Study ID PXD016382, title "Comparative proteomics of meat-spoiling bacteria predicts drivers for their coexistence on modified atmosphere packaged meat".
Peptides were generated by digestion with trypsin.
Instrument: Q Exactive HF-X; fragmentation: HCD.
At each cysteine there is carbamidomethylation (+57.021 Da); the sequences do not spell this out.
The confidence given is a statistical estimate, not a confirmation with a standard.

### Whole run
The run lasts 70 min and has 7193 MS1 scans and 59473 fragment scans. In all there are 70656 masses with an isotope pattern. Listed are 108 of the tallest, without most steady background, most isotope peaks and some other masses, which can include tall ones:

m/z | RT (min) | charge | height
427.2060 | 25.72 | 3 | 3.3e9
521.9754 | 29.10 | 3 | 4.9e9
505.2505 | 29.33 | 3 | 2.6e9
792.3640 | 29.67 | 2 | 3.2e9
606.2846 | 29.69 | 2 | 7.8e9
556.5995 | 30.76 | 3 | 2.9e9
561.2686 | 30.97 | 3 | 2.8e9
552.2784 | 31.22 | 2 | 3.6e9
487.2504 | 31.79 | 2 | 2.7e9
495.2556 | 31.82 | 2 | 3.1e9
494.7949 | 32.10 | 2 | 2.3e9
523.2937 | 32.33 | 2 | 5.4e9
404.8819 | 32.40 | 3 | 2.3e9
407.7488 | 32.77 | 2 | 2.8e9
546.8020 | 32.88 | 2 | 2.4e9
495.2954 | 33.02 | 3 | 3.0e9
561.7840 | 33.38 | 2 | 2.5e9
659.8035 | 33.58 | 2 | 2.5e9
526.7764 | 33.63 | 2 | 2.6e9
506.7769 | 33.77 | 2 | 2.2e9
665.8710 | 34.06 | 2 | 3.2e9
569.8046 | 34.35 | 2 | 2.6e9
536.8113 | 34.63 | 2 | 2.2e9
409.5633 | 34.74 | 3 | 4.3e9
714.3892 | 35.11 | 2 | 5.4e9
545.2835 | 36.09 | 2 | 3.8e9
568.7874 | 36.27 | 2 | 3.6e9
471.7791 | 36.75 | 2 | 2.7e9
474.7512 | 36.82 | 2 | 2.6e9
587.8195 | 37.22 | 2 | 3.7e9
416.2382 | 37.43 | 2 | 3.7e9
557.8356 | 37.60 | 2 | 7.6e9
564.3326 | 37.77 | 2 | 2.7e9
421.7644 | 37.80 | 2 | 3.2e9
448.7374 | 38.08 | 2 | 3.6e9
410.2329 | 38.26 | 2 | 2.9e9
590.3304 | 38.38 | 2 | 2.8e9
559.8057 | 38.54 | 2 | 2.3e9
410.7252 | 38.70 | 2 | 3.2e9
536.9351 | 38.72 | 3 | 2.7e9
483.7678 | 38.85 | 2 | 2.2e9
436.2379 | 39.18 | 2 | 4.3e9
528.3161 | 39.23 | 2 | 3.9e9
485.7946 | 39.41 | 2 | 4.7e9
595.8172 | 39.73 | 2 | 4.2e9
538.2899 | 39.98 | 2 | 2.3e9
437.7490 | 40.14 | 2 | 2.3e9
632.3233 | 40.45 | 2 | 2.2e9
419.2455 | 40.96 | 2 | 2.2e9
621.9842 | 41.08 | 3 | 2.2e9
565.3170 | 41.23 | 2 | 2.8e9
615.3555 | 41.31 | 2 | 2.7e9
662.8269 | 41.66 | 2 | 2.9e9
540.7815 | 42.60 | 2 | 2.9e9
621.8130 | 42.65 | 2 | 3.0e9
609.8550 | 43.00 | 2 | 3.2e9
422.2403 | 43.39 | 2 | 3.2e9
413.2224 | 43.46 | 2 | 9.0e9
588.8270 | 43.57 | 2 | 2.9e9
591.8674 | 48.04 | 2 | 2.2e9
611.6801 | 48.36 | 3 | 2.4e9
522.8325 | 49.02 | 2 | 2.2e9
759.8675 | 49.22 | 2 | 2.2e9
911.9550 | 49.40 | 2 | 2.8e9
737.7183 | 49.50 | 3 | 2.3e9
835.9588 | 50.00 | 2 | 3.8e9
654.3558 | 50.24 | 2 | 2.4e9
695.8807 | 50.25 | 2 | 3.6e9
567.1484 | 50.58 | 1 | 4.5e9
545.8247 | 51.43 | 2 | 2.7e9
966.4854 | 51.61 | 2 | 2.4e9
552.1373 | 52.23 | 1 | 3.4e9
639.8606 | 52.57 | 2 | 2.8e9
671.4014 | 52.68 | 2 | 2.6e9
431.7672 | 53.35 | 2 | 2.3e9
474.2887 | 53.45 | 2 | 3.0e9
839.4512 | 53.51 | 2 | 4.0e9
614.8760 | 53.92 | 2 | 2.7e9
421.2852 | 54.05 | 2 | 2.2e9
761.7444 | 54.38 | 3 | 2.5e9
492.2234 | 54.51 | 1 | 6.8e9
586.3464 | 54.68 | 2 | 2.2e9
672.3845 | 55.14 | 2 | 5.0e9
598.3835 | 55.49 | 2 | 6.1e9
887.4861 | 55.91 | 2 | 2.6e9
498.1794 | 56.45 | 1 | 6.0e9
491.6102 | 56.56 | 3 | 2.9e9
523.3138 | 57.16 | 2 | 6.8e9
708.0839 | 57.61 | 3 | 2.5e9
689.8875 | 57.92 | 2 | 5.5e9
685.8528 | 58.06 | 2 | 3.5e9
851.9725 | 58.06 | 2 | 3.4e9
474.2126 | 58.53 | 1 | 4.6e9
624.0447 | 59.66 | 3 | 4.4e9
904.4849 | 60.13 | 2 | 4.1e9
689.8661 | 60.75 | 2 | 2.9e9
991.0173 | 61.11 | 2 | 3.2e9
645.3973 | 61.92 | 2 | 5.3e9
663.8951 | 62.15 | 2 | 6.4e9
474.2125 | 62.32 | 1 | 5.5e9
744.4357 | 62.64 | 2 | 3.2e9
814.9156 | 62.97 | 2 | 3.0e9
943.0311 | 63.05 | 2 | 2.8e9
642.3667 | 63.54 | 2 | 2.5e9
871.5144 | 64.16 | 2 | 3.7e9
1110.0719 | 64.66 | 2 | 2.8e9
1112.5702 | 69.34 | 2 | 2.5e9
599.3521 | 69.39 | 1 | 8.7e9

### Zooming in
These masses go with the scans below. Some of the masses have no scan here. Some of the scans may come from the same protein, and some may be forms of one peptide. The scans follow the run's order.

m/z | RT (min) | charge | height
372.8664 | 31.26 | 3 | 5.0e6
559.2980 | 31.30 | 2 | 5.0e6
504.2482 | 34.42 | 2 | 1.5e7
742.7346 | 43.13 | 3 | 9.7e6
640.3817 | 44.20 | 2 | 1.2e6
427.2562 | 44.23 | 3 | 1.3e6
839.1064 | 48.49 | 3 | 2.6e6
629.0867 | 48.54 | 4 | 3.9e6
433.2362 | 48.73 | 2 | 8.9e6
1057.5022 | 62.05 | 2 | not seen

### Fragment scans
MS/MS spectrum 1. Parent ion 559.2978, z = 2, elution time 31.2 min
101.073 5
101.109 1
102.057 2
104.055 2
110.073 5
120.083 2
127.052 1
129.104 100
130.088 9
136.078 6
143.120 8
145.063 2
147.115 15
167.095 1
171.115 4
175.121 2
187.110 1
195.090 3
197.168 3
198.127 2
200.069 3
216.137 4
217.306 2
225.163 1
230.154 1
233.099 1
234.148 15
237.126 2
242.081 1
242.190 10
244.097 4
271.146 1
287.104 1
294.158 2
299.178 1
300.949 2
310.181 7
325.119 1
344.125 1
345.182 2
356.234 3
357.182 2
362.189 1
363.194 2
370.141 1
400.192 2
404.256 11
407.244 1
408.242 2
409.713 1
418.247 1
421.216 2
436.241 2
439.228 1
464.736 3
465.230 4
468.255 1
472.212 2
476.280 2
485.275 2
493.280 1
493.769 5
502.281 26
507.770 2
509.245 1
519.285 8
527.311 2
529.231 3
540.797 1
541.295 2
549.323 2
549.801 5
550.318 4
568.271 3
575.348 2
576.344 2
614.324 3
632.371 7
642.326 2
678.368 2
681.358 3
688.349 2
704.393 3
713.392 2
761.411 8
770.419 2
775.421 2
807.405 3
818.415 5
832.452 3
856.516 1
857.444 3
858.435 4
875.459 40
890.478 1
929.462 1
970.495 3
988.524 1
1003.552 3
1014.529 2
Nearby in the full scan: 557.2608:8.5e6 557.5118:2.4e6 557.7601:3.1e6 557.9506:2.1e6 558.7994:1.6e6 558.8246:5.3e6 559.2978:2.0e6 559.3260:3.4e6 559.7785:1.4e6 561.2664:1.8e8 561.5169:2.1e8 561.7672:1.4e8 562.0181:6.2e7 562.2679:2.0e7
Likeliest peptide: GLQHIEEYK picked at isotope +1 (near certain, 99%)
Protein: 2-dehydro-3-deoxyphosphooctonate aldolase (CKN69_04290, A0A7Z8D0G7)
Assignments: {"101.073": "imm. Q", "101.109": "imm. K", "102.057": "imm. E", "110.073": "imm. H", "129.104": "y1-18", "130.088": "y1-17", "136.078": "imm. Y", "143.120": "a2", "147.115": "y1", "171.115": "b2", "299.178": "b3", "310.181": "y2", "408.242": "a4", "409.713": "y6^2+", "421.216": "y3-18", "436.241": "b4", "439.228": "y3", "464.736": "y7-18^2+", "465.230": "y7-17^2+", "549.323": "b5", "568.271": "y4", "678.368": "b6", "681.358": "y5", "807.405": "b7", "818.415": "y6"}

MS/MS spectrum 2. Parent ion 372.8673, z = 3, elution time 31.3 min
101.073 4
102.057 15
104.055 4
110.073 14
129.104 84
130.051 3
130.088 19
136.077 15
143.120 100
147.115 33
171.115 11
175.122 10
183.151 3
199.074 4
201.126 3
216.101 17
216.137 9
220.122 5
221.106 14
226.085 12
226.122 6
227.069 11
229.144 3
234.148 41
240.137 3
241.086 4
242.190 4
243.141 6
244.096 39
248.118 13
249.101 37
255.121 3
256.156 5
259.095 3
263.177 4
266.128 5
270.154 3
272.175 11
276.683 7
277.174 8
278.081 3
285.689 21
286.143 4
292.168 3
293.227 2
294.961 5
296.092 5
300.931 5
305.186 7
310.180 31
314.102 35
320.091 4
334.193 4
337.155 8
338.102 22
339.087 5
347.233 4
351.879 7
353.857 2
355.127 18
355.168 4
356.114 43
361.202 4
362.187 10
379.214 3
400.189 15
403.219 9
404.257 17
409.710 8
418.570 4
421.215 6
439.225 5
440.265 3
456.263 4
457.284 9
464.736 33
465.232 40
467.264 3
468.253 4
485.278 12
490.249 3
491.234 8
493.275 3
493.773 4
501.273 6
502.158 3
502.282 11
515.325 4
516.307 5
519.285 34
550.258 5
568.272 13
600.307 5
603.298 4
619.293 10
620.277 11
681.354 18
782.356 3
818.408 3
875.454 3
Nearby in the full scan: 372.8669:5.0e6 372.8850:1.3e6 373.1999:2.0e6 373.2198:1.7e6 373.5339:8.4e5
Likeliest peptide: GLQHIEEYK (near certain, 99%)
Protein: 2-dehydro-3-deoxyphosphooctonate aldolase (CKN69_04290, A0A7Z8D0G7)
Assignments: {"101.073": "imm. Q", "102.057": "imm. E", "110.073": "imm. H", "129.104": "y1-18", "130.088": "y1-17", "136.077": "imm. Y", "143.120": "a2", "147.115": "y1", "171.115": "b2", "292.168": "y2-18", "310.180": "y2", "353.857": "y8^3+", "379.214": "internal LQH", "409.710": "y6^2+", "421.215": "y3-18", "439.225": "y3", "464.736": "y7-18^2+", "465.232": "y7-17^2+", "550.258": "y4-18", "568.272": "y4", "681.354": "y5", "818.408": "y6"}

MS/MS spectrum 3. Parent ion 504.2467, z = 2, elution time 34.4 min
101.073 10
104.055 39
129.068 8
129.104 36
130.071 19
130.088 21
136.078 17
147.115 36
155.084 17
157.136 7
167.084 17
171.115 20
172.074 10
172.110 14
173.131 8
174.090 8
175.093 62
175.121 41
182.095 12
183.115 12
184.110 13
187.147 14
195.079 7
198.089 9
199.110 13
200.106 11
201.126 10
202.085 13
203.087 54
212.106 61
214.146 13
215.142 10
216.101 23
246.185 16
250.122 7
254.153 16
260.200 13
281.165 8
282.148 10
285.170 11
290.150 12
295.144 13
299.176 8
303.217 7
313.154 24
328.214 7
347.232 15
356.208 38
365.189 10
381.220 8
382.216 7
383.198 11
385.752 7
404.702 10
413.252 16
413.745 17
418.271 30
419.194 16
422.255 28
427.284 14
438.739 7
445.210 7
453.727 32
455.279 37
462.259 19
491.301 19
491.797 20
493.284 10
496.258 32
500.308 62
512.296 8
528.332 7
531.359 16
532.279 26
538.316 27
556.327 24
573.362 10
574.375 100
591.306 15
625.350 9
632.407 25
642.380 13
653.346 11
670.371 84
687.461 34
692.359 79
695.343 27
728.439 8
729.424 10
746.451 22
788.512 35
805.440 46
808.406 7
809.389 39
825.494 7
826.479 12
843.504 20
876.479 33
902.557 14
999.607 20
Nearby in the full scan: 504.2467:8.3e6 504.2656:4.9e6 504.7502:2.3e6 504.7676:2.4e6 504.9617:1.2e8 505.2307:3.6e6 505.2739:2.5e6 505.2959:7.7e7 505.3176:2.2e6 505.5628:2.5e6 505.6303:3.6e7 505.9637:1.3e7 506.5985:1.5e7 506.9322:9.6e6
Likeliest peptide: TPNYLEDR (very likely, 90%)
Protein: 2-dehydro-3-deoxyphosphooctonate aldolase (CKN69_04290, A0A7Z8D0G7)
Assignments: {"136.078": "imm. Y", "171.115": "a2", "175.121": "y1", "199.110": "b2", "290.150": "y2", "295.144": "b3-18", "313.154": "b3", "419.194": "y3", "445.210": "y7-17^2+", "453.727": "y7^2+", "532.279": "y4", "695.343": "y5", "809.389": "y6"}
Further peaks fit a co-eluting peptide: RQAVTNPNTIASIK/3 at m/z 504.96, with y1 147.115, y2 260.200, b2 285.170, y3 347.232, b3 356.208, y4 418.271, b4 455.279, y5 531.359, b5 556.327, y6 632.407, b6 670.371, y7 746.451, y8 843.504

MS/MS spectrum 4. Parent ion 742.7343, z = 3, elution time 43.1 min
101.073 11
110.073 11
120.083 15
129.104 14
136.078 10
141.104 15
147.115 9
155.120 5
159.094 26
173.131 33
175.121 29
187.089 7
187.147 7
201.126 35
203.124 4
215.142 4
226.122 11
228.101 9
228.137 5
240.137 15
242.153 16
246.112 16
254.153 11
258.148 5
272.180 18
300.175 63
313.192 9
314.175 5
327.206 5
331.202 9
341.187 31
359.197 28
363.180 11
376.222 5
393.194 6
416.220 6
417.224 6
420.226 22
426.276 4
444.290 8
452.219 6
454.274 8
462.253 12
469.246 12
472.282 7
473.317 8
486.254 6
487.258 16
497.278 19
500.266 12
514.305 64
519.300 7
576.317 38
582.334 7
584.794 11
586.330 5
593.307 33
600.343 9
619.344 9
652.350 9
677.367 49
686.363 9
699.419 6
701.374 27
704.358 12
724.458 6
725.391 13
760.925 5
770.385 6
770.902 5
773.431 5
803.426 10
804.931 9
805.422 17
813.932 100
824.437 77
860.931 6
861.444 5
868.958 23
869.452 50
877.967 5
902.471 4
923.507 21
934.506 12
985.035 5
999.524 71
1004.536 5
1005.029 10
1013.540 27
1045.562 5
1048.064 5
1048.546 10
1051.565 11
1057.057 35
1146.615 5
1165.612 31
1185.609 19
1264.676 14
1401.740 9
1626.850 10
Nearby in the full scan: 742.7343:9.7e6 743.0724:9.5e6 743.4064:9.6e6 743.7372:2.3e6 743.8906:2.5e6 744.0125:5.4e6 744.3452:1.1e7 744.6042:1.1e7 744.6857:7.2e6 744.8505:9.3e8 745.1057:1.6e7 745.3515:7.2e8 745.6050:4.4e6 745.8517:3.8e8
Likeliest peptide: ISGTLQPQHVNQVFTGVGTSR (near certain, 99%)
Protein: 2-dehydro-3-deoxyphosphooctonate aldolase (CKN69_04290, A0A7Z8D0G7)
Assignments: {"101.073": "imm. Q", "110.073": "imm. H", "120.083": "imm. F", "173.131": "a2", "175.121": "y1", "187.147": "internal TL-28", "201.126": "b2", "215.142": "internal TL", "226.122": "internal QP", "228.101": "internal SGT-18", "228.137": "internal QV", "240.137": "b3-18", "242.153": "internal LQ", "246.112": "internal SGT", "258.148": "b3", "331.202": "a4", "341.187": "b4-18", "359.197": "b4", "363.180": "internal PQH", "420.226": "y4", "444.290": "a5", "454.274": "b5-18", "462.253": "y9^2+", "472.282": "b5", "519.300": "y5", "576.317": "y6", "582.334": "b6-18", "600.343": "b6", "652.350": "b12^2+", "677.367": "y7", "701.374": "y13^2+", "704.358": "internal PQHVNQ", "804.931": "y15-18^2+", "805.422": "y15-17^2+", "813.932": "y15^2+", "824.437": "y8", "868.958": "y16-18^2+", "869.452": "y16-17^2+", "877.967": "y16^2+", "923.507": "y9", "934.506": "y17^2+", "985.035": "y18^2+", "1004.536": "y19-18^2+", "1005.029": "y19-17^2+", "1013.540": "y19^2+", "1048.546": "y20-17^2+", "1051.565": "y10", "1057.057": "y20^2+", "1165.612": "y11", "1264.676": "y12", "1401.740": "y13", "1626.850": "y15"}

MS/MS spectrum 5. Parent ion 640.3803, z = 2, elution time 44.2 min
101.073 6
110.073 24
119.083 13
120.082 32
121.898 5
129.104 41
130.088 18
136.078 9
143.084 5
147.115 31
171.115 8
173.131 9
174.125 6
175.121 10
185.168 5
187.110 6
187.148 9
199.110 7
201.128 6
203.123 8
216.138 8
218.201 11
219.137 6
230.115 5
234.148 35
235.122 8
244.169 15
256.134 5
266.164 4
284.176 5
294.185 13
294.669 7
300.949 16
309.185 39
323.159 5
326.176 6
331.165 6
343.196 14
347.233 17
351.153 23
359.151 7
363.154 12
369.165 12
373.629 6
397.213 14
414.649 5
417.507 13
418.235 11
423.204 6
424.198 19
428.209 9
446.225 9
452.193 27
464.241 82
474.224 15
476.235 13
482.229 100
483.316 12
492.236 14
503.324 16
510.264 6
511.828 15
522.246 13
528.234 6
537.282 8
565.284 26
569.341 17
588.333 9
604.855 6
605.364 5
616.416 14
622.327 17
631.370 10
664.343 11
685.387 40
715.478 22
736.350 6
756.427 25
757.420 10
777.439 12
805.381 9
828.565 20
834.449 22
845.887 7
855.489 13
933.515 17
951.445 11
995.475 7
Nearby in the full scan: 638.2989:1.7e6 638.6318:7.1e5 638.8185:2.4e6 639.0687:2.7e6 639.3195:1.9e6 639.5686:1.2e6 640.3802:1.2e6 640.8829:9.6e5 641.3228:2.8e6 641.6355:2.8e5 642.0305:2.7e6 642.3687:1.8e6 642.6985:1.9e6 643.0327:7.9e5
Likeliest peptide: AADGHIVLGVLSK (near certain, 99%)
Protein: 2-dehydro-3-deoxyphosphooctonate aldolase (CKN69_04290, A0A7Z8D0G7)
Assignments: {"110.073": "imm. H", "129.104": "y1-18", "130.088": "y1-17", "143.084": "b2", "147.115": "y1", "216.138": "y2-18", "230.115": "a3", "234.148": "y2", "347.233": "y3", "423.204": "internal DGHI", "424.198": "a5", "452.193": "b5", "483.316": "y9^2+", "503.324": "y5", "511.828": "y10^2+", "537.282": "a6", "565.284": "b6", "569.341": "y11^2+", "604.855": "y12^2+", "616.416": "y6", "631.370": "precursor-18^2+", "664.343": "b7", "715.478": "y7", "777.439": "b8", "828.565": "y8", "834.449": "b9", "933.515": "b10"}

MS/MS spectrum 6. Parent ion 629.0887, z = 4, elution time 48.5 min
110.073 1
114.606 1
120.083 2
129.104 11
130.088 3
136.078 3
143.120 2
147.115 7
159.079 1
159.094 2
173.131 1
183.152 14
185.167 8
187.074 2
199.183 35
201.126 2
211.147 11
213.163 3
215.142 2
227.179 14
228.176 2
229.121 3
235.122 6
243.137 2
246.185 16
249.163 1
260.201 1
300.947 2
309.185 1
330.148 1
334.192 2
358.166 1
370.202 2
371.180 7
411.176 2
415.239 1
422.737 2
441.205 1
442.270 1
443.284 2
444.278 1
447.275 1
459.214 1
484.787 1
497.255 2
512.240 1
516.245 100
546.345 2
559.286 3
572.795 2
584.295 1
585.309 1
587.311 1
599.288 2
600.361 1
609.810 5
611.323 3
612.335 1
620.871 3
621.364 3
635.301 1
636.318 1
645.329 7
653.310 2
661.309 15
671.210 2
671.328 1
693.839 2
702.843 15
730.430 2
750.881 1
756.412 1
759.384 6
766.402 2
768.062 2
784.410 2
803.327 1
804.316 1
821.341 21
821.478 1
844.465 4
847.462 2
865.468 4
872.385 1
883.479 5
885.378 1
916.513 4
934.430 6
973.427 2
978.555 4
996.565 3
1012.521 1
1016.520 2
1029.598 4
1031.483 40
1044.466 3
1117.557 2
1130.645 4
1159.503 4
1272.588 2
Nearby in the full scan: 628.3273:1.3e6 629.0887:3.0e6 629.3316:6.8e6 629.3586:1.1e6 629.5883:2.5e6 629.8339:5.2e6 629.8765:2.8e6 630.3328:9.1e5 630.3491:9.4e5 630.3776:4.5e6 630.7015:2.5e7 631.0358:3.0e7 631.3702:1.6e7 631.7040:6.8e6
Likeliest peptide: VIPHVYSSIIDATTGDTRPEDVK (near certain, 99%)
Protein: 2-dehydro-3-deoxyphosphooctonate aldolase (CKN69_04290, A0A7Z8D0G7)
Assignments: {"110.073": "imm. H", "129.104": "y1-18", "130.088": "y1-17", "136.078": "imm. Y", "147.115": "y1", "185.167": "a2", "213.163": "b2", "228.176": "y2-18", "246.185": "y2", "334.192": "internal PHV", "422.737": "y7^2+", "441.205": "internal PEDV", "447.275": "b4", "497.255": "internal PHVY", "546.345": "b5", "559.286": "y10^2+", "587.311": "y5", "609.810": "y11^2+", "636.318": "y12-18^2+", "645.329": "y12^2+", "671.328": "internal PHVYSS", "693.839": "y13-18^2+", "702.843": "y13^2+", "759.384": "y14^2+", "844.465": "y7", "865.468": "b8-18", "883.479": "b8", "978.555": "b9-18", "996.565": "b9", "1016.520": "y9", "1117.557": "y10"}

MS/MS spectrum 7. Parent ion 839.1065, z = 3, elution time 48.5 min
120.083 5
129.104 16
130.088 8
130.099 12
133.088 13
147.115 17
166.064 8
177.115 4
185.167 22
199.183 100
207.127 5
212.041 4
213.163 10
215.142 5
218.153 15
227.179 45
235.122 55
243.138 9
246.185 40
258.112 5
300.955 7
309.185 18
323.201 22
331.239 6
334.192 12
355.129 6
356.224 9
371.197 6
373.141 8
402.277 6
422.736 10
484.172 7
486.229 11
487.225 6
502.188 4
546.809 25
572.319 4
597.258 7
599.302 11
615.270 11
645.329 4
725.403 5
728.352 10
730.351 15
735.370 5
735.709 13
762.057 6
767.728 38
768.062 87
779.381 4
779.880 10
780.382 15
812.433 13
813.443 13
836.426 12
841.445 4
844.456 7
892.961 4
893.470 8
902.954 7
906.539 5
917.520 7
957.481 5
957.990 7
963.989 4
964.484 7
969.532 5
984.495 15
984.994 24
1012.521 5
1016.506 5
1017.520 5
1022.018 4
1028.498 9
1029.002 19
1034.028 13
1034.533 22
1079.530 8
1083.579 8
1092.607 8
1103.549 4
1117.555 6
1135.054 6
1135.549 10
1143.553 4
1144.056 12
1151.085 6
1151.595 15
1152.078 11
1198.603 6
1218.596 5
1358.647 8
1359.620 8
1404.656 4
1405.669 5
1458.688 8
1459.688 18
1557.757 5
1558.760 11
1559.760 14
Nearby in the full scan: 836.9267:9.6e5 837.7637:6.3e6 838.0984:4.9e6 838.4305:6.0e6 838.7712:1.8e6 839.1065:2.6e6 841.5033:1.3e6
Likeliest peptide: VIPHVYSSIIDATTGDTRPEDVK picked at isotope +2 (very likely, 90%)
Protein: 2-dehydro-3-deoxyphosphooctonate aldolase (CKN69_04290, A0A7Z8D0G7)
Assignments: {"129.104": "y1-18", "130.088": "y1-17", "147.115": "y1", "185.167": "a2", "213.163": "b2", "246.185": "y2", "422.736": "y7^2+", "645.329": "y12^2+", "725.403": "y6-18", "735.370": "y20^3+", "735.709": "y20^3+ M+1", "767.728": "y21^3+", "768.062": "y21^3+ M+1", "844.456": "y7", "902.954": "y17^2+", "963.989": "b18^2+", "964.484": "b18^2+ M+1", "984.495": "y18^2+", "984.994": "y18^2+ M+1", "1012.521": "b19^2+", "1016.506": "y9", "1034.028": "y19^2+", "1034.533": "y19^2+ M+1", "1117.555": "y10", "1151.085": "y21^2+", "1151.595": "y21^2+ M+1", "1198.603": "y22-18^2+", "1218.596": "y11", "1404.656": "y13", "1405.669": "y13 M+1"}

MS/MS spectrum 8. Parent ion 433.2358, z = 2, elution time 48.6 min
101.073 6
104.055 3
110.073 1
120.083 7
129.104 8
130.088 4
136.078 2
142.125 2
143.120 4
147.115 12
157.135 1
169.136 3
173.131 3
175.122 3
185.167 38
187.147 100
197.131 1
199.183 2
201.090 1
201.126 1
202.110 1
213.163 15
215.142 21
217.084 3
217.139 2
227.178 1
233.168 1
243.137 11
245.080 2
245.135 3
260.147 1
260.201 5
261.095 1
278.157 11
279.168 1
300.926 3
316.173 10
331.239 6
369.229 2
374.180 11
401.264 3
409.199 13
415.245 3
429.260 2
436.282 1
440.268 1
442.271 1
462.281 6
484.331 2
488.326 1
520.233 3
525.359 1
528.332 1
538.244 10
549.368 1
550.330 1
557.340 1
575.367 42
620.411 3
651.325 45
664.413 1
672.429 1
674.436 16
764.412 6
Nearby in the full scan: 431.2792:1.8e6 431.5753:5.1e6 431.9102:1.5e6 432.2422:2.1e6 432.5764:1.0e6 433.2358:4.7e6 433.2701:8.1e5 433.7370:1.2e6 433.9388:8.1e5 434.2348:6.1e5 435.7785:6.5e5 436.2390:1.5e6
Likeliest peptide: TLLEMMK (near certain, 99%)
Protein: 2-dehydro-3-deoxyphosphooctonate aldolase (CKN69_04290, A0A7Z8D0G7)
Assignments: {"104.055": "imm. M", "129.104": "y1-18", "130.088": "y1-17", "147.115": "y1", "187.147": "a2", "197.131": "b2-18", "199.183": "internal LL-28", "215.142": "b2", "227.178": "internal LL", "243.137": "internal LE", "260.147": "y2-18", "261.095": "internal EM", "278.157": "y2", "374.180": "internal LEM", "409.199": "y3", "520.233": "y4-18", "538.244": "y4", "651.325": "y5", "764.412": "y6"}

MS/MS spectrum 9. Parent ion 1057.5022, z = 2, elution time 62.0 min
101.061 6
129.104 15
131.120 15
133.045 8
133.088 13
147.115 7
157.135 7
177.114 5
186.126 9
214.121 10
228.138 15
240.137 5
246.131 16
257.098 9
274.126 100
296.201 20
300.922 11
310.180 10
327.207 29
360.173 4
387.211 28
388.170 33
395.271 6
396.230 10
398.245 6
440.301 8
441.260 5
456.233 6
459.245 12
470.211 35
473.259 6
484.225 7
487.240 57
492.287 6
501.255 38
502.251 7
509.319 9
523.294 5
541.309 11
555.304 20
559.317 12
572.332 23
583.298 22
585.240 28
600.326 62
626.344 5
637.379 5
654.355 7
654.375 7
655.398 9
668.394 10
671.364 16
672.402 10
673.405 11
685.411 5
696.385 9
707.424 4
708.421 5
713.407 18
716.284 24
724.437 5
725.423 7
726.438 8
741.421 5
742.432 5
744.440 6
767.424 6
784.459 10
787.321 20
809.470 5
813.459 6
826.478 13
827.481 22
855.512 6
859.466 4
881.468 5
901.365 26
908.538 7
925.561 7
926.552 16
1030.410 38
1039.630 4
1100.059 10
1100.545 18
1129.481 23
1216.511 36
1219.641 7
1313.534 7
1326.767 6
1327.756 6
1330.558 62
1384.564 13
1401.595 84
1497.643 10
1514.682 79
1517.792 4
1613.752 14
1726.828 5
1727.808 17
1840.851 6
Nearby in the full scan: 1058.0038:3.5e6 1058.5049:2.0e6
Likeliest peptide: ICLNVLANSVENAMDCYK (near certain, 99%)
Protein: 2-dehydro-3-deoxyphosphooctonate aldolase (CKN69_04290, A0A7Z8D0G7)
Assignments: {"129.104": "y1-18", "133.045": "imm. C(cam)", "147.115": "y1", "186.126": "internal NV-28", "214.121": "internal NV", "228.138": "internal LN", "246.131": "a2", "274.126": "b2", "310.180": "y2", "327.207": "internal LNV", "387.211": "b3", "388.170": "internal CLN", "398.245": "internal NVLA", "470.211": "y3", "473.259": "a4", "484.225": "b4-17", "487.240": "internal CLNV", "501.255": "b4", "572.332": "a5", "583.298": "b5-17", "585.240": "y4", "600.326": "b5", "685.411": "a6", "696.385": "b6-17", "713.407": "b6", "716.284": "y5", "767.424": "b7-17", "787.321": "y6", "881.468": "b8-17", "901.365": "y7", "1030.410": "y8", "1129.481": "y9", "1216.511": "y10", "1313.534": "y11-17", "1330.558": "y11", "1384.564": "y12-17", "1401.595": "y12", "1497.643": "y13-17", "1514.682": "y13", "1613.752": "y14", "1727.808": "y15"}

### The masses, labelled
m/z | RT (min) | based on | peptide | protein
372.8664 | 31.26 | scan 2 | GLQHIEEYK | 2-dehydro-3-deoxyphosphooctonate aldolase (A0A7Z8D0G7)
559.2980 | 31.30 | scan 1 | GLQHIEEYK picked at isotope +1 | 2-dehydro-3-deoxyphosphooctonate aldolase (A0A7Z8D0G7)
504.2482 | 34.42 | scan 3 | TPNYLEDR | 2-dehydro-3-deoxyphosphooctonate aldolase (A0A7Z8D0G7)
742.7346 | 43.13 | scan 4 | ISGTLQPQHVNQVFTGVGTSR | 2-dehydro-3-deoxyphosphooctonate aldolase (A0A7Z8D0G7)
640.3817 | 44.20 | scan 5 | AADGHIVLGVLSK | 2-dehydro-3-deoxyphosphooctonate aldolase (A0A7Z8D0G7)
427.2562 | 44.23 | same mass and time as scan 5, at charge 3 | AADGHIVLGVLSK | 2-dehydro-3-deoxyphosphooctonate aldolase (A0A7Z8D0G7)
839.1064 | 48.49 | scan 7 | VIPHVYSSIIDATTGDTRPEDVK picked at isotope +2 | 2-dehydro-3-deoxyphosphooctonate aldolase (A0A7Z8D0G7)
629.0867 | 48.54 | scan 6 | VIPHVYSSIIDATTGDTRPEDVK | 2-dehydro-3-deoxyphosphooctonate aldolase (A0A7Z8D0G7)
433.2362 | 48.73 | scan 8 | TLLEMMK | 2-dehydro-3-deoxyphosphooctonate aldolase (A0A7Z8D0G7)
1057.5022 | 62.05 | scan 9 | ICLNVLANSVENAMDCYK | 2-dehydro-3-deoxyphosphooctonate aldolase (A0A7Z8D0G7)

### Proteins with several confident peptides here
- Scans 1, 2, 3, 4, 5, 6, 7, 8 and 9: 7 peptides of 2-dehydro-3-deoxyphosphooctonate aldolase (CKN69_04290, A0A7Z8D0G7). These scans cover residues 4-42, 83-103, 166-174 and 213-242 of its 246 residues.